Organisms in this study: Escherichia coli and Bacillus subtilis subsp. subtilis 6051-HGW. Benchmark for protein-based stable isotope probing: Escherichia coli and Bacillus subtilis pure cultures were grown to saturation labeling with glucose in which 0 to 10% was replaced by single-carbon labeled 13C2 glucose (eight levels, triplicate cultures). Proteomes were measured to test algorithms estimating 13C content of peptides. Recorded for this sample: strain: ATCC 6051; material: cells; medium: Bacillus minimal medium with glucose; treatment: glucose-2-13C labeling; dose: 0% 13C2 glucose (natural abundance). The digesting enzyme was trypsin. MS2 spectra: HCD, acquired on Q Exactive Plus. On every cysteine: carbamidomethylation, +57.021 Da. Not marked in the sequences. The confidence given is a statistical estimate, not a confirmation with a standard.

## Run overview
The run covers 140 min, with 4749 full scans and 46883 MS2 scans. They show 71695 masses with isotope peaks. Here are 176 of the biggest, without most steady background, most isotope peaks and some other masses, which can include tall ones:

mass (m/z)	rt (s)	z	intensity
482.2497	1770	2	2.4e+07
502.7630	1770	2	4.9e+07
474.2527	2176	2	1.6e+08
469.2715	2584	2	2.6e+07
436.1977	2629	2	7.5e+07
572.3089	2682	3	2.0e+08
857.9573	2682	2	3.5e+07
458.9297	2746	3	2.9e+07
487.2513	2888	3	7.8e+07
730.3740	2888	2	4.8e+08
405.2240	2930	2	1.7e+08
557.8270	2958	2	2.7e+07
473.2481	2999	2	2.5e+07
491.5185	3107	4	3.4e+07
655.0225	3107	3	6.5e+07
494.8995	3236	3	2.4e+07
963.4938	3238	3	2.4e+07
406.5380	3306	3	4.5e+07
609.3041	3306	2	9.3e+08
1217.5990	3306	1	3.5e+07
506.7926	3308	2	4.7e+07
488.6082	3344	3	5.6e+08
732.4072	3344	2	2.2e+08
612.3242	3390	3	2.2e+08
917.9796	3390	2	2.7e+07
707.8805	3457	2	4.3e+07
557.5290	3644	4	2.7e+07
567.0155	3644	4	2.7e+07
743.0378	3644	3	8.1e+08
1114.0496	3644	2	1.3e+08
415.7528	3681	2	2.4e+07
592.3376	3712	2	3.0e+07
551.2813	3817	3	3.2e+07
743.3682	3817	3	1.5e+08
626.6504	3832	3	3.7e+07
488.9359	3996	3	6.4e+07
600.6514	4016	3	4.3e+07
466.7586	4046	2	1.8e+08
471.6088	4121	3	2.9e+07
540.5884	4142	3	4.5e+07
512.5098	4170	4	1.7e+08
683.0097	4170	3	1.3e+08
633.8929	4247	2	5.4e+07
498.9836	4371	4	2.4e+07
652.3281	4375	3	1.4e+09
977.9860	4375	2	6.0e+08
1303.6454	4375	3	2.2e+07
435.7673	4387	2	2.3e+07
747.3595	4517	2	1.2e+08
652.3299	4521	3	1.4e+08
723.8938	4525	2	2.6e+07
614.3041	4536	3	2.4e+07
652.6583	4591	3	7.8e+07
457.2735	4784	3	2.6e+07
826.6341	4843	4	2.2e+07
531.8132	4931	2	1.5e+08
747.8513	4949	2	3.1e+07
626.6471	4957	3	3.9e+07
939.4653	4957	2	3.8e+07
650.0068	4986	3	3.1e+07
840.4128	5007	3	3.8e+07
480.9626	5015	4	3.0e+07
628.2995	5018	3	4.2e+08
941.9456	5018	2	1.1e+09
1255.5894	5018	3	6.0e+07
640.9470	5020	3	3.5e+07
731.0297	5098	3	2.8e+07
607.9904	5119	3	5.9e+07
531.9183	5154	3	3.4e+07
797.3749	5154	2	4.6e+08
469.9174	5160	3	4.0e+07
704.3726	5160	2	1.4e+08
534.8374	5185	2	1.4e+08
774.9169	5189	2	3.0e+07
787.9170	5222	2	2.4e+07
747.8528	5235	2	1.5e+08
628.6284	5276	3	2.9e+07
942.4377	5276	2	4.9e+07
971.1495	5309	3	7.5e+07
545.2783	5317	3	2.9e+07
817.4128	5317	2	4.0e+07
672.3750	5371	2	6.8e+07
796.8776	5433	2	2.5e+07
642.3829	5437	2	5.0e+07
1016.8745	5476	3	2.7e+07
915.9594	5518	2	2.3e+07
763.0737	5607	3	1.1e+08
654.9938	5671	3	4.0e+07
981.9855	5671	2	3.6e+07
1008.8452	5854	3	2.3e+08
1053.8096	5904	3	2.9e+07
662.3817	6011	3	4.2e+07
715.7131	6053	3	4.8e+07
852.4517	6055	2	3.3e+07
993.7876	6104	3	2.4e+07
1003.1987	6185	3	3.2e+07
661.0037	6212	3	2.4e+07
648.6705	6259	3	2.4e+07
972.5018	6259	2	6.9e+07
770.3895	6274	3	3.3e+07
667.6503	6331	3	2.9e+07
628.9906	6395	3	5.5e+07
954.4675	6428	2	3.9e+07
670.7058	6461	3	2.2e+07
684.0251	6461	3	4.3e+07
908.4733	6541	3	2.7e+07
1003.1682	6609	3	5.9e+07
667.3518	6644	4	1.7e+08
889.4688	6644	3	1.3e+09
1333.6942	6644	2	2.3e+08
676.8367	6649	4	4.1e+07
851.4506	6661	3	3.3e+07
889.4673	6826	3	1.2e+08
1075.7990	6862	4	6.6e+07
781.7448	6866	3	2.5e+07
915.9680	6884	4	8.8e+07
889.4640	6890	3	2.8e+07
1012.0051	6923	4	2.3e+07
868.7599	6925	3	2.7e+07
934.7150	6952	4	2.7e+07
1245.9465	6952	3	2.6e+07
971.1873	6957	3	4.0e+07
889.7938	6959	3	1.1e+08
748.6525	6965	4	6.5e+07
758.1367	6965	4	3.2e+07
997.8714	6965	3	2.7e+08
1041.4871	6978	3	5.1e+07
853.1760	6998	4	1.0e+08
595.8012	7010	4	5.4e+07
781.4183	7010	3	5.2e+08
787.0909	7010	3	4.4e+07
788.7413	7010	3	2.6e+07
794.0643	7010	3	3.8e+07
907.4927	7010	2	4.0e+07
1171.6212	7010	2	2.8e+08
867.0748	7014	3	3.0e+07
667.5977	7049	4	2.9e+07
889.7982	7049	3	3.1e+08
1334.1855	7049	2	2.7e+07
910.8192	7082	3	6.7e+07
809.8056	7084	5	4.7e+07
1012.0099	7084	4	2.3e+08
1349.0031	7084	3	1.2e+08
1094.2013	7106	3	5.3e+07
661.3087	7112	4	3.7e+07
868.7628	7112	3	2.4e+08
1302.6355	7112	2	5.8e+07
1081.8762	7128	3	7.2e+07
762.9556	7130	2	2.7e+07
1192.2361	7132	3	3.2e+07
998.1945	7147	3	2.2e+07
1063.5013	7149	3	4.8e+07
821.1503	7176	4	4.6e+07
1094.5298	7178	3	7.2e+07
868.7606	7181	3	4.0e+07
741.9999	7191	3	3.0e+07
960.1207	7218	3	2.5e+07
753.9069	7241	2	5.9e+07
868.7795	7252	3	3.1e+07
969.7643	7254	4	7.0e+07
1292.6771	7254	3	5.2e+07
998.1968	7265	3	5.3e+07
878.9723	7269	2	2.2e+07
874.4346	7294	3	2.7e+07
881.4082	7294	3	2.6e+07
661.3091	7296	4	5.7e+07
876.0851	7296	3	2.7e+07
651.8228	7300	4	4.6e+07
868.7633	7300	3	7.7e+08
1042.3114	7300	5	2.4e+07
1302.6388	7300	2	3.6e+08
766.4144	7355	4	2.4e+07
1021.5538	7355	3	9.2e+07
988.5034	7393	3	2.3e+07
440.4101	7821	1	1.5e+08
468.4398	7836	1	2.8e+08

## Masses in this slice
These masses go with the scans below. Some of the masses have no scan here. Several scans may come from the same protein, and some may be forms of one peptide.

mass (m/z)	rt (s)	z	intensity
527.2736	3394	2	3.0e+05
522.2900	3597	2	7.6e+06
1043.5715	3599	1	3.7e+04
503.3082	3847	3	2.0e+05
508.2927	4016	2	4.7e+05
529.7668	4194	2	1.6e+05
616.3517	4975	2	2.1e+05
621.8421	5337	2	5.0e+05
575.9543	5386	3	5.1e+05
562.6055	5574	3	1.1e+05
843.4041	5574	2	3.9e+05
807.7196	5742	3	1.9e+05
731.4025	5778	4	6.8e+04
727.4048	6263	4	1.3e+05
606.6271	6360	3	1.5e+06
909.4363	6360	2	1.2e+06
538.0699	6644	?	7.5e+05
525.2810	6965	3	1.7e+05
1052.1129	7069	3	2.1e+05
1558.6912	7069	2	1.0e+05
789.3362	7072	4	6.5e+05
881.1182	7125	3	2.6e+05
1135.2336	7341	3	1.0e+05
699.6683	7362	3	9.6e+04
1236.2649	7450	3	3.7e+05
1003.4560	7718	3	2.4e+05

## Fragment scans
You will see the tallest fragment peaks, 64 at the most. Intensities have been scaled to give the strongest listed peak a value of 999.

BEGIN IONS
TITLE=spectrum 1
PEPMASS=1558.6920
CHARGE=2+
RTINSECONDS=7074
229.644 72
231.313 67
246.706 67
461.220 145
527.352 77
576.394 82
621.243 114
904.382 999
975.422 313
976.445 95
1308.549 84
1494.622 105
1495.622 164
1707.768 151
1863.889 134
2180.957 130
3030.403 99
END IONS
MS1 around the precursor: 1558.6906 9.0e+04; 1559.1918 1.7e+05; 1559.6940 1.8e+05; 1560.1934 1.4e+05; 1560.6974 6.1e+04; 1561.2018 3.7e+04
Ranked matches:
* ATDQSFSAETSEGVVLADFWAPWCGPCK: 60%
* anything else: 40%
Peak labels: y7 (904.382), y8 (975.422), y12 iso1 (1495.622), y4 (461.220), y5 (621.243), y12 (1494.622), y10 (1308.549)

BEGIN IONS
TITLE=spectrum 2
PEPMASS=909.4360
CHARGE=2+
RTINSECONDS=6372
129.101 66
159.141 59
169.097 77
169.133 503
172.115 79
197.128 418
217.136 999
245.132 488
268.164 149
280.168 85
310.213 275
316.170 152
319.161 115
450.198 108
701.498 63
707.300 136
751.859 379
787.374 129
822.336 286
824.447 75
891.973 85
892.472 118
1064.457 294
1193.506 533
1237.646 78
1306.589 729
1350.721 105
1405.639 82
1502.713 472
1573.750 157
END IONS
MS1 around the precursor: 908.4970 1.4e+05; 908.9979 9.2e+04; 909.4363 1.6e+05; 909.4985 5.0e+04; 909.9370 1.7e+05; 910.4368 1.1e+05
Ranked matches:
* MIAPVLEELDQEMGDK: 99%
Peak labels: a2 (217.136), y11 (1306.589), y10 (1193.506), int. PV-28 (169.133), b2 (245.132), y13 (1502.713), int. PV (197.128), y13^2 (751.859), y9 (1064.457), y7 (822.336), int. PVL (310.213), y14 (1573.750), b3 (316.170), int. APV (268.164), y6 (707.300), y14^2 (787.374), y3 (319.161), y4 (450.198), y12 (1405.639), int. AP (169.097), y1-18 (129.101)

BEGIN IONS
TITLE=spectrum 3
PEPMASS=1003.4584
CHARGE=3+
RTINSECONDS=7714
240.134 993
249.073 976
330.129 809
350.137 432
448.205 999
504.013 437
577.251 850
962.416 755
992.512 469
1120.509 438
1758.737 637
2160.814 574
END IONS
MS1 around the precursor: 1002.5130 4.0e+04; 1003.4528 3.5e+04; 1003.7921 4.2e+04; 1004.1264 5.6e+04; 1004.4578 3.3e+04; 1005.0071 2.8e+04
Ranked matches:
* VDDLQEFDPESYVYGLFSDLVEKADD: 60%
* anything else: 40%
Peak labels: y4 (448.205), y2 (249.073), y5 (577.251), b3 (330.129), b8 (962.416), y10-18 (1120.509), int. FSD (350.137)

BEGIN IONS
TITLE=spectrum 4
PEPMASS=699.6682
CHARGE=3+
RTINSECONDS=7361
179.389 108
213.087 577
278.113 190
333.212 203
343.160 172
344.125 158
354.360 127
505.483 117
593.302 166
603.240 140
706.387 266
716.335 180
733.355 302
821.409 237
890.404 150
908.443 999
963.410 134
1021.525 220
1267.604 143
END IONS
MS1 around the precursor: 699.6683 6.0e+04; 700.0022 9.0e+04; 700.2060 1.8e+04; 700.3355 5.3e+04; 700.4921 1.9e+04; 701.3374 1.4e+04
Ranked matches:
* NYNDLLPDMLSDLMESVK: 99%
Peak labels: y8 (908.443), int. PD (213.087), b6 (733.355), y6 (706.387), y7 (821.409), y9 (1021.525), y3 (333.212), b2 (278.113), b6-17 (716.335), int. NDL (343.160), y5 (593.302), y11 (1267.604), b5-17 (603.240)

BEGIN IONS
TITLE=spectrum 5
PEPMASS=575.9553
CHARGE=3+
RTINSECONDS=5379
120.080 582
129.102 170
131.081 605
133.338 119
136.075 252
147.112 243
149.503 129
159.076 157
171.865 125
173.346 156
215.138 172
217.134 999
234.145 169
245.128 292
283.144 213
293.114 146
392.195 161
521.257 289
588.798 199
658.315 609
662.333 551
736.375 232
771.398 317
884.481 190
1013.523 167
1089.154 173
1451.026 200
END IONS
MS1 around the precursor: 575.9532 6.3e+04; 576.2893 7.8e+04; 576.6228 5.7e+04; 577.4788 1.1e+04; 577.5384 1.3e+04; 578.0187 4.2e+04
Ranked matches:
* SAPFFYEILHSEASK: 99%
Peak labels: int. PF-28 (217.134), y6 (658.315), a2 (131.081), imm(F) (120.080), y11^2 (662.333), y7 (771.398), int. PF (245.128), y5 (521.257), imm(Y) (136.075), y1 (147.112), y10^2 (588.798), y8 (884.481), y1-18 (129.102), y2 (234.145), y9 (1013.523), int. PFF (392.195), b2 (159.076), int. YE (293.114)

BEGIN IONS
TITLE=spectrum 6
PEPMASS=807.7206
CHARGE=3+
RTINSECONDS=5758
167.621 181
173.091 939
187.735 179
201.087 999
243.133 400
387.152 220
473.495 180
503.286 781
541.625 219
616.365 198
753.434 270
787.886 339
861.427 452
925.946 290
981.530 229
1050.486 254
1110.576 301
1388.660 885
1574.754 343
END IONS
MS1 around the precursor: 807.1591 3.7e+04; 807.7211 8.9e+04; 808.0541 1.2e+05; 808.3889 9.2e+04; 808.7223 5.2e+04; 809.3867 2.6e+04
Ranked matches:
* AEEGALEFSVDYEDIHLNIEK: 99%
Peak labels: b2 (201.087), a2 (173.091), y11 (1388.660), y4 (503.286), y14^2 (861.427), int. LE (243.133), y13 (1574.754), y13^2 (787.886), y9 (1110.576), y15^2 (925.946), y6 (753.434), y8 (981.530), b4 (387.152), y5 (616.365)

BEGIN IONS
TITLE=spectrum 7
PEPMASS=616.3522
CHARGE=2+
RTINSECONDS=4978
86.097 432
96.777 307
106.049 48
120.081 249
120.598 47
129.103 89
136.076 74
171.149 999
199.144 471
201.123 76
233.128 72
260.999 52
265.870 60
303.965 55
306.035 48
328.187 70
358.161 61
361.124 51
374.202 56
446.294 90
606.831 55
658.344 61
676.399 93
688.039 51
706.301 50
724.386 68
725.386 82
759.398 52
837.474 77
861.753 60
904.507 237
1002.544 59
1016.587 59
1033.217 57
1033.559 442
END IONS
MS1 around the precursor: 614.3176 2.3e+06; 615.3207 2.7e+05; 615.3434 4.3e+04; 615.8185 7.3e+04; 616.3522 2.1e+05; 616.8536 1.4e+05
Ranked matches:
* VVEEVMVSVLK: 90%
Peak labels: a2 (171.149), b2 (199.144), y9 (1033.559), imm(L/I) (86.097), y8 (904.507), y6 (676.399), y4 (446.294), y1-18 (129.103), b3 (328.187), int. VEE (358.161)

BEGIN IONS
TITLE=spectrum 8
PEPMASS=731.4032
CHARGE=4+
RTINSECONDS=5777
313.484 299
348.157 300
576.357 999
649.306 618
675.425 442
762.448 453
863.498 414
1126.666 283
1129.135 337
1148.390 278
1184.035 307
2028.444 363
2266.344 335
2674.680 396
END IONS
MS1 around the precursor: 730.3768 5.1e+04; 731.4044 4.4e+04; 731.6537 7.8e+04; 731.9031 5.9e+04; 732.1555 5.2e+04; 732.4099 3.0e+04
Ranked matches:
* YGVM[Oxidation]SIPTLLVLKDGEVVETSVGFKPK: 60%
* anything else: 40%
Peak labels: y5 (576.357), b6-18 (649.306), y7 (762.448), y6 (675.425), y8 (863.498), int. M[Oxidation]SI (348.157)

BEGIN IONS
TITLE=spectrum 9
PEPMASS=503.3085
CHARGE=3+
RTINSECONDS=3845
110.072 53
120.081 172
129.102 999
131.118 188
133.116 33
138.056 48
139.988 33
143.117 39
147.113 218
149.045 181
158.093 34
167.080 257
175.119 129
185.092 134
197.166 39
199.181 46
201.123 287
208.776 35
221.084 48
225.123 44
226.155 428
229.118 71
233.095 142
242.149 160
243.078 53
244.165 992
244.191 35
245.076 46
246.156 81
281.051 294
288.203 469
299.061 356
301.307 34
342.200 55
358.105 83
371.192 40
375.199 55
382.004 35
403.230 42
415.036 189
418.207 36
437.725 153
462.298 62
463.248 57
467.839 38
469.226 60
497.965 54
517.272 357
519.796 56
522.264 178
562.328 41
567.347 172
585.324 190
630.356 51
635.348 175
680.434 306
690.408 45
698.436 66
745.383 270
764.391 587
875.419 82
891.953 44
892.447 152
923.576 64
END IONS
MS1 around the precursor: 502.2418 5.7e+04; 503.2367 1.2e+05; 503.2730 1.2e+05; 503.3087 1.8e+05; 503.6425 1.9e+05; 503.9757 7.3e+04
Ranked matches:
* KIDEVPKDILIPK: 99%
Peak labels: y1-18 (129.102), y2 (244.165), y2-18 (226.155), y6-18 (680.434), y1 (147.113), b5 (585.324), y10-18^2 (567.347), y6 (698.436), y8 (923.576), y8^2 (462.298), b4-17 (469.226), b8^2 (463.248), b9^2 (519.796), int. DIL (342.200), y12^2 (690.408)
Further peaks fit a co-eluting peptide: IQELFEAR/2 at m/z 503.27, with y1 (175.119), b2 (242.149), y2 (246.156), b3 (371.192), y3 (375.199), y4 (522.264), y5 (635.348), y6 (764.391), y7 (892.447)

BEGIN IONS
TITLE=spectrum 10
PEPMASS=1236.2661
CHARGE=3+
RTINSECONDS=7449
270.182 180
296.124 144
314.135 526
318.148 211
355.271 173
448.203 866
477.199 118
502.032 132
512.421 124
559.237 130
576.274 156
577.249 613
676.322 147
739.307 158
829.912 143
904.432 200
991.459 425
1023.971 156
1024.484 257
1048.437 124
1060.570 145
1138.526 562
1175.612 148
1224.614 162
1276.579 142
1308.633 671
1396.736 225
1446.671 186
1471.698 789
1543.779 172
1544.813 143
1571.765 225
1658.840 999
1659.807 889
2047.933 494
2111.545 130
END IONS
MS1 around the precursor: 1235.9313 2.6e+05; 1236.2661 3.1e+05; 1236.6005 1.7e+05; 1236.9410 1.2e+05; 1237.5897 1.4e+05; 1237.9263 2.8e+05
Ranked matches:
* LVGLGEKVDDLQEFDPESYVYGLFSDLVEKADD as its M+2 isotope: 90%
Peak labels: b15 (1658.840), y4 (448.203), y13 (1471.698), y12 (1308.633), y5 (577.249), y10 (1138.526), int. PES (314.135), y9 (991.459), b13 (1396.736), y8 (904.432), b3 (270.182), b14 (1543.779), y18^2 (1023.971), y6 (676.322), int. PES-18 (296.124), b15^2 (829.912), y5-18 (559.237), int. PESY (477.199)

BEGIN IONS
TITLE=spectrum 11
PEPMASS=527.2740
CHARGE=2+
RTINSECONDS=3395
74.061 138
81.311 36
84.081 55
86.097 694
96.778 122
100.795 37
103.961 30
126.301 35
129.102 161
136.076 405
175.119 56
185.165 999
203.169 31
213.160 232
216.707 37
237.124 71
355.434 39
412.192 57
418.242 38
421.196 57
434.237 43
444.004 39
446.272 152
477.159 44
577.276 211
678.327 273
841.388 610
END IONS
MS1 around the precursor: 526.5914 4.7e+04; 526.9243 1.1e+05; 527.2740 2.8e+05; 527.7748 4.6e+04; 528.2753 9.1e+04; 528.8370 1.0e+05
Ranked matches:
* LVYTCIER: 98%
Peak labels: a2 (185.165), imm(L/I) (86.097), y6 (841.388), imm(Y) (136.076), y5 (678.327), b2 (213.160), y4 (577.276), imm(T) (74.061), y6-18^2 (412.192), y6^2 (421.196), y1 (175.119)

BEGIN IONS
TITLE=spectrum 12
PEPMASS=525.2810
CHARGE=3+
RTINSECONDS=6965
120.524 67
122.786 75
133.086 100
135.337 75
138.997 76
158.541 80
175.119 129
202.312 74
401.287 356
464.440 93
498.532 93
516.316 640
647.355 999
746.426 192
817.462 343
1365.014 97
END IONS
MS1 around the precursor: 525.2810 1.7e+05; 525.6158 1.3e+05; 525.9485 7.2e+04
Ranked matches:
* IDLSQAEAVMDLIR: 90%
Peak labels: y5 (647.355), y4 (516.316), y3 (401.287), y7 (817.462), y6 (746.426), y1 (175.119)

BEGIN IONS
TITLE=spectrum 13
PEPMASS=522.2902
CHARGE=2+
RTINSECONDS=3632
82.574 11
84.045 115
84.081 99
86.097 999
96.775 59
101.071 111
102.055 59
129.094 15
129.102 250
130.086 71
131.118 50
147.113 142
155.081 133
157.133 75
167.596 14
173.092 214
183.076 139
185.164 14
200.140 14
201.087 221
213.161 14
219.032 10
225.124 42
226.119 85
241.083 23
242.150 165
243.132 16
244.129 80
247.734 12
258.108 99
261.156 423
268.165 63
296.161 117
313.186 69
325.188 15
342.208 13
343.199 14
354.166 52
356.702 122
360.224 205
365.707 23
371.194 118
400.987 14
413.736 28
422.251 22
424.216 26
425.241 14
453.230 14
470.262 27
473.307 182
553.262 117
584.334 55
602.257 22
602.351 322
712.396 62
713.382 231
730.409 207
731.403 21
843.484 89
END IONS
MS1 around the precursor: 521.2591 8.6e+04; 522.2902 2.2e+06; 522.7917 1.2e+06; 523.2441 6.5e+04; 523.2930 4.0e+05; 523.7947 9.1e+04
Ranked matches:
* EALQELVNK: 99%
Peak labels: imm(L/I) (86.097), y2 (261.156), y5 (602.351), y1-18 (129.102), y6-17 (713.382), b2 (201.087), a2 (173.092), y6 (730.409), y3 (360.224), y4 (473.307), int. LQ (242.150), y1 (147.113), b2-18 (183.076), y6-18^2 (356.702), int. LQE (371.194), b3-18 (296.161), b5-18 (553.262), imm(E-18) (84.045), imm(Q) (101.071), imm(K-17) (84.081), int. QE (258.108), y2-17 (244.129), y1-17 (130.086), int. ALQ (313.186), y6-18 (712.396), a1 (102.055), y5-18 (584.334), int. EL-18 (225.124), y7-17^2 (413.736), int. QELV (470.262), b4-18 (424.216), y6^2 (365.707), y7^2 (422.251), int. EL (243.132), y3-17 (343.199), int. LV-28 (185.164), int. LV (213.161)

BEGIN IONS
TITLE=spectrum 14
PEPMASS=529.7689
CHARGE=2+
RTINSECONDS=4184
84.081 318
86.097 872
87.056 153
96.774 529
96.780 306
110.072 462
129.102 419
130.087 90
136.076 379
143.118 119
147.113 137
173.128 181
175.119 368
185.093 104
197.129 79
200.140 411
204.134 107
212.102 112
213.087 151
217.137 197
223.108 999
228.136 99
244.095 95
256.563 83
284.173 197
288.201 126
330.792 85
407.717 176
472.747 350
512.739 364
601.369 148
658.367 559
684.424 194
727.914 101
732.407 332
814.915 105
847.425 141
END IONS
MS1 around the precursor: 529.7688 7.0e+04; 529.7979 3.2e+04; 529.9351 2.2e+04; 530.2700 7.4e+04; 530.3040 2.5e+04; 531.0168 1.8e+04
Ranked matches:
* NPDMAELIR: 99%
Peak labels: imm(L/I) (86.097), y1 (175.119), y8^2 (472.747), y6 (732.407), a1 (87.056), y5 (601.369), y7 (847.425), y2 (288.201), b2 (212.102)

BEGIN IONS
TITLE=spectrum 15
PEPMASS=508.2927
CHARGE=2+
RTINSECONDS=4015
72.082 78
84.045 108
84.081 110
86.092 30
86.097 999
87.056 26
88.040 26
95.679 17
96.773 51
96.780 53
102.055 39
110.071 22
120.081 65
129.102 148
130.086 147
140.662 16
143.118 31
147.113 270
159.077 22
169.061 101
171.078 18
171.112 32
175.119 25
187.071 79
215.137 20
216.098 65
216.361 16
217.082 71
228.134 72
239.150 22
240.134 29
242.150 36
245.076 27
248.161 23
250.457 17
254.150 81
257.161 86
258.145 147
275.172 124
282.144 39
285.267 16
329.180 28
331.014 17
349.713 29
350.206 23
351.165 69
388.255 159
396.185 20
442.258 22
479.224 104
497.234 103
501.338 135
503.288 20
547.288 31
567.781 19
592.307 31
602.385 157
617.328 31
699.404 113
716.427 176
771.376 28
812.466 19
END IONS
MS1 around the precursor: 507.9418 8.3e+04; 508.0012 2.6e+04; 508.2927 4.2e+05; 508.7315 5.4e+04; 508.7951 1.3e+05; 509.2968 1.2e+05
Ranked matches:
* EGLNTLLQK: 99%
Peak labels: imm(L/I) (86.097), y1 (147.113), y6 (716.427), y3 (388.255), y5 (602.385), y1-18 (129.102), y1-17 (130.086), y2-17 (258.145), y4 (501.338), y2 (275.172), y6-17 (699.404), imm(K-17) (84.081), imm(E-18) (84.045), b5-18 (497.234), b2-18 (169.061), y2-18 (257.161), b2 (187.071), int. LN (228.134), int. NT (216.098), b3-18 (282.144), a1 (102.055), int. LQ (242.150), int. GL (171.112), int. GL-28 (143.118), y6-18^2 (349.713), int. LNT (329.180), imm(N) (87.056), y6-17^2 (350.206), a2 (159.077), b4-18 (396.185), int. TL (215.137)

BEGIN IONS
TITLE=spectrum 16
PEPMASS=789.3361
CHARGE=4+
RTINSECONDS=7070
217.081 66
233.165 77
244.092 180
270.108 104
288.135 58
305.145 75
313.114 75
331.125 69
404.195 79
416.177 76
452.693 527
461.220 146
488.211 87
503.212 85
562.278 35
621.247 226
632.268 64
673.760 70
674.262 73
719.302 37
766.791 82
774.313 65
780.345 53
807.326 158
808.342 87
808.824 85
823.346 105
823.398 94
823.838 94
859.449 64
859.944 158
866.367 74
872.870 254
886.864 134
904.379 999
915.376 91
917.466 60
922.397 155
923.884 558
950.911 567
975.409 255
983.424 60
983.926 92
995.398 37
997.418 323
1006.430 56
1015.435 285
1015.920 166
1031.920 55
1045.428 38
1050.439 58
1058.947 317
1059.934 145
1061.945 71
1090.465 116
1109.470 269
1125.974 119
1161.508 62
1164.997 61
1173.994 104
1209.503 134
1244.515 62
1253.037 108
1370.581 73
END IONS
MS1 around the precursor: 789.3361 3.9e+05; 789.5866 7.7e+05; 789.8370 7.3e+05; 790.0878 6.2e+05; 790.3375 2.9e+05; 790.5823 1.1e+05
Ranked matches:
* ATDQSFSAETSEGVVLADFWAPWCGPCK + a calcium ion in place of two protons (+37.947 Da) (site open): 90%
Peak labels: y7 (904.379), y16^2 (950.911), y7^2 (452.693), y18^2 (1058.947), y17^2 (1015.435), y19^2 (1109.470), y8 (975.409), y14^2 (872.870), y5 (621.247), int. DQ (244.092), y6 (807.326), y15^2 (922.397), y4 (461.220), y21^2 (1209.503), y22^2 (1253.037), y20^2 (1173.994), b3-18 (270.108), b8 (808.342), y8^2 (488.211), b5 (503.212), y12^2 (766.791), y3 (404.195), b4 (416.177), int. DQS-18 (313.114), int. DQS (331.125), int. TD (217.081), b6-18 (632.268), y22-17^2 (1244.515), y9 (1161.508), y20-18^2 (1164.997), y18-17^2 (1050.439), y17-18^2 (1006.430), b7-18 (719.302)

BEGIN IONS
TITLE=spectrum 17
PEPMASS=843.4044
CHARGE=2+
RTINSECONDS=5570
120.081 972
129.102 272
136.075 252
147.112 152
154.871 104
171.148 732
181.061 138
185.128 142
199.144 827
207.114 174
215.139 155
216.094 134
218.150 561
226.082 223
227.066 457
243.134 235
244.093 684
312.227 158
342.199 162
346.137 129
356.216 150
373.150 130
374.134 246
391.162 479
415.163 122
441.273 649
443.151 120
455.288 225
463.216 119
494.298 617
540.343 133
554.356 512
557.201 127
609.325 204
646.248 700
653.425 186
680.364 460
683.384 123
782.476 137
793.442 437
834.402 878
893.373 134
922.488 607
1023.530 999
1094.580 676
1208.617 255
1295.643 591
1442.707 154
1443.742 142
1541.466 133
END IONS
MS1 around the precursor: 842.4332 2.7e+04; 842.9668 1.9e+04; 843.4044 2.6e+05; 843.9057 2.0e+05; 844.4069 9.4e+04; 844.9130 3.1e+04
Ranked matches:
* QDFSNATELADYLAK: 99%
Peak labels: y9 (1023.530), imm(F) (120.081), precursor-18^2 (834.402), b6-17 (646.248), b2 (244.093), y10 (1094.580), y4 (494.298), y8 (922.488), y12 (1295.643), y2 (218.150), b3 (391.162), y6 (680.364), b2-17 (227.066), y7 (793.442), y1-18 (129.102), y11 (1208.617), imm(Y) (136.075), b3-17 (374.134), int. EL (243.134), b2-18 (226.082), y5 (609.325), int. EL-28 (215.139), y13 (1442.707), y1 (147.112), int. LA (185.128), b8 (893.373), a2 (216.094), b3-18 (373.150), int. LADY (463.216)

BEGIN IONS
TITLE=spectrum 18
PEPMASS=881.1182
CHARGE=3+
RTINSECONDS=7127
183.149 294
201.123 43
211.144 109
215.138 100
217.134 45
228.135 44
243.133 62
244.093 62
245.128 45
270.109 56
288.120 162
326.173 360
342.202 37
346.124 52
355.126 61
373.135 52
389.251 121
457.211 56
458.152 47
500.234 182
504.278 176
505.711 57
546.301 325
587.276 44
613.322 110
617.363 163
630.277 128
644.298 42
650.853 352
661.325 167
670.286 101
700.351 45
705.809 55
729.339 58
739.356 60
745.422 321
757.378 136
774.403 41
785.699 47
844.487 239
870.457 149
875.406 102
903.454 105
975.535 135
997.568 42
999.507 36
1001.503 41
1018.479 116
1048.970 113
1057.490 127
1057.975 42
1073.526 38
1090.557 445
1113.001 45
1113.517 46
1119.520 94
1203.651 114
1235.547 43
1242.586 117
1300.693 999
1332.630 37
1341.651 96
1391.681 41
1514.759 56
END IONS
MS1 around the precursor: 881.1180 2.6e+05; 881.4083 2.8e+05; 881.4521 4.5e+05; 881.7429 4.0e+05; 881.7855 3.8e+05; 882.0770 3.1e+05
Ranked matches:
* AIEDALSGIEQDVPIDMVQIDLTR: 99%
Peak labels: y11 (1300.693), y9 (1090.557), int. PID (326.173), y11^2 (650.853), y6 (745.422), int. PI-28 (183.149), y7 (844.487), b5 (500.234), y4 (504.278), y5 (617.363), b9 (870.457), b8 (757.378), y8 (975.535), y3 (389.251), b12 (1242.586), y10 (1203.651), b6 (613.322), int. PI (211.144), int. LT (215.138), b13 (1341.651), int. QD (244.093), int. IE (243.133), int. EQD-18 (355.126), b8-18 (739.356), int. PIDM (457.211), int. EQD (373.135), b7 (700.351), int. VQ (228.135), int. LS (201.123), y9-17 (1073.526), int. IDL (342.202), b10 (999.507)

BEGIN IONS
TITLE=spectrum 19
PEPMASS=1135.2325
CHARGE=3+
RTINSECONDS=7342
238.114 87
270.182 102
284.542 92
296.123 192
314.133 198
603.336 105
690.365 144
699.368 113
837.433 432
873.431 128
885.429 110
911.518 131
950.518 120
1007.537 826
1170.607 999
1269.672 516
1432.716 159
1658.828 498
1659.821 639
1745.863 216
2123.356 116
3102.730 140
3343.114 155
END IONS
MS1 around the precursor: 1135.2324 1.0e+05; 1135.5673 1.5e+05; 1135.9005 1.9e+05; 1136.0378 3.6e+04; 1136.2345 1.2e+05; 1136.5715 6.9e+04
Ranked matches:
* LVGLGEKVDDLQEFDPESYVYGLFSDLVEK: 90%
Peak labels: y10 (1170.607), y9 (1007.537), b15 iso1 (1659.821), y11 (1269.672), b15 (1658.828), y7 (837.433), y15 (1745.863), int. PES (314.133), int. PES-18 (296.123), y12 (1432.716), y6 (690.365), b9 (911.518), y15^2 (873.431), y8 (950.518), y5 (603.336), b3 (270.182)

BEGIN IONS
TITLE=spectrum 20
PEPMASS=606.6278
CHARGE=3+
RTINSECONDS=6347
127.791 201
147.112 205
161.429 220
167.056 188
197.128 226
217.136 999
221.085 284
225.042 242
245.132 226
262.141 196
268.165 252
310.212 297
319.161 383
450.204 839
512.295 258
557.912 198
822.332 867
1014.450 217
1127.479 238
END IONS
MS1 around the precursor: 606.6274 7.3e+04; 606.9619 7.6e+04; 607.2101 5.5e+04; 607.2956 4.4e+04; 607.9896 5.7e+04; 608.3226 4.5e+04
Same neutral mass as scan 2, at another charge and at about the same time. Recurring here: that scan's b2, y3, y4 and y7.
Ranked matches:
* MIAPVLEELDQEMGDK: 90%
Peak labels: a2 (217.136), y7 (822.332), y4 (450.204), y3 (319.161), int. PVL (310.212), b5 (512.295), int. APV (268.165), int. PV (197.128), b2 (245.132), y1 (147.112), y2 (262.141)

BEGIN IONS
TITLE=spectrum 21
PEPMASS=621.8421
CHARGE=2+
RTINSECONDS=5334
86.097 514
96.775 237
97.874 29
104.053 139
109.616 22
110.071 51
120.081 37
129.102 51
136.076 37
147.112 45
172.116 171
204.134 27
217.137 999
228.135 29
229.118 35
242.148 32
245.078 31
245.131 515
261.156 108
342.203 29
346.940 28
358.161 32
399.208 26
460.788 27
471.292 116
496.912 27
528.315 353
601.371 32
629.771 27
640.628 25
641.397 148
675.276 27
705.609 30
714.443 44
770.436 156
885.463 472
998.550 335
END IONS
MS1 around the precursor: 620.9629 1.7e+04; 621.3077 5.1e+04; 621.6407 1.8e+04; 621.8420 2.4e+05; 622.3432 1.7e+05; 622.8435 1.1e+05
Ranked matches:
* MLIDEIGPLGGK: 99%
Peak labels: a2 (217.137), b2 (245.131), imm(L/I) (86.097), y9 (885.463), y6 (528.315), y10 (998.550), y8 (770.436), y7 (641.397), imm(M) (104.053), y5 (471.292), y3 (261.156), y1-18 (129.102), y1 (147.112), int. ID (229.118), int. IDE (358.161), int. DE (245.078), int. LID (342.203), int. LGG (228.135), y2 (204.134)

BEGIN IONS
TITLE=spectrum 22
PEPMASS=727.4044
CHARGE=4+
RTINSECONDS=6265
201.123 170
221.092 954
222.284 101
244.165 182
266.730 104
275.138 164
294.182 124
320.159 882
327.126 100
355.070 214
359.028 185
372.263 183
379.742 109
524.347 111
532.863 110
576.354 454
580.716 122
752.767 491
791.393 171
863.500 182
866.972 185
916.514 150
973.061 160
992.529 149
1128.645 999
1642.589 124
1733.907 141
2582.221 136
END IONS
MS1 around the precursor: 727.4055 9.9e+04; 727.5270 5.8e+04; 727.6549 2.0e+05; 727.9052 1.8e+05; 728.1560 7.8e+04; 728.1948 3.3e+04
Ranked matches:
* YGVMSIPTLLVLKDGEVVETSVGFKPK: 90%
Peak labels: y21^2 (1128.645), b2 (221.092), b3 (320.159), y21^3 (752.767), y5 (576.354), y16^2 (866.972), y3 (372.263), y2 (244.165), y8 (863.500), int. SI (201.123), y18^2 (973.061), y17^2 (916.514), y9 (992.529), int. PTLLV (524.347)

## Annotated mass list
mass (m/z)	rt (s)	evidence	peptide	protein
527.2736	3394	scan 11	LVYTCIER	argH
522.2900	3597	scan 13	EALQELVNK	trxA
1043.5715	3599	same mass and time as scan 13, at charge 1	EALQELVNK	trxA
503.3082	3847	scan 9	KIDEVPKDILIPK	yxeH
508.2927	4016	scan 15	EGLNTLLQK	argH
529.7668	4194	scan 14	NPDMAELIR	argH
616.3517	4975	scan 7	VVEEVMVSVLK	mnmE
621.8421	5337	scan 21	MLIDEIGPLGGK	argH
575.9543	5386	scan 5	SAPFFYEILHSEASK	yxeH
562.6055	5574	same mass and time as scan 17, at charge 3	QDFSNATELADYLAK	argH
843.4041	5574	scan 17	QDFSNATELADYLAK	argH
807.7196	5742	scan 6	AEEGALEFSVDYEDIHLNIEK	argH
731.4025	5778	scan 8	YGVM[Oxidation]SIPTLLVLKDGEVVETSVGFKPK (uncertain)	trxA, if the peptide is right
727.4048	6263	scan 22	YGVMSIPTLLVLKDGEVVETSVGFKPK	trxA
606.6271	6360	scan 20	MIAPVLEELDQEMGDK	trxA
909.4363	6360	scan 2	MIAPVLEELDQEMGDK	trxA
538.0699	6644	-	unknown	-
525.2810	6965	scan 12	IDLSQAEAVMDLIR	mnmE
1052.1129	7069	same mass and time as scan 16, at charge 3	ATDQSFSAETSEGVVLADFWAPWCGPCK, carrying a calcium ion in place of two protons (+37.947 Da) at an undetermined site	trxA
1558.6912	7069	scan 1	ATDQSFSAETSEGVVLADFWAPWCGPCK (uncertain)	trxA, if the peptide is right
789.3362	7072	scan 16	ATDQSFSAETSEGVVLADFWAPWCGPCK + a calcium ion in place of two protons (+37.947 Da) (site open)	trxA
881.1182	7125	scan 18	AIEDALSGIEQDVPIDMVQIDLTR	mnmE
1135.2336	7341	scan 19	LVGLGEKVDDLQEFDPESYVYGLFSDLVEK	ftsY
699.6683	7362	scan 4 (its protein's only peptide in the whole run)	NYNDLLPDMLSDLMESVK	sul (rests on one peptide)
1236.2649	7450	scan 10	LVGLGEKVDDLQEFDPESYVYGLFSDLVEKADD as its M+2 isotope	ftsY
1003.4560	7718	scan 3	VDDLQEFDPESYVYGLFSDLVEKADD (uncertain)	ftsY, if the peptide is right

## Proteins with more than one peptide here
- Scans 2, 13, 16, 20 and 22: 4 peptides of Thioredoxin (trxA, P14949). These scans cover residues 6-49 and 67-102 of its 104 residues. Scans 1 and 8 may belong here too.
- Scans 5 and 9: 2 peptides of Putative phosphatase YxeH (yxeH, P54947). These scans cover residues 140-152 and 182-196 of its 270 residues.
- Scans 6, 11, 14, 15, 17 and 21: 6 peptides of Argininosuccinate lyase (argH, O34858). These scans cover residues 61-102, 285-293, 362-376 and 391-398 of its 461 residues.
- Scans 7, 12 and 18: 3 peptides of tRNA modification GTPase MnmE (mnmE, P25811). These scans cover residues 63-73, 125-138 and 407-430 of its 459 residues.
- Scans 10 and 19: 2 peptides of Signal recognition particle receptor FtsY (ftsY, P51835). These scans cover residues 297-329 of its 329 residues. Scan 3 may belong here too.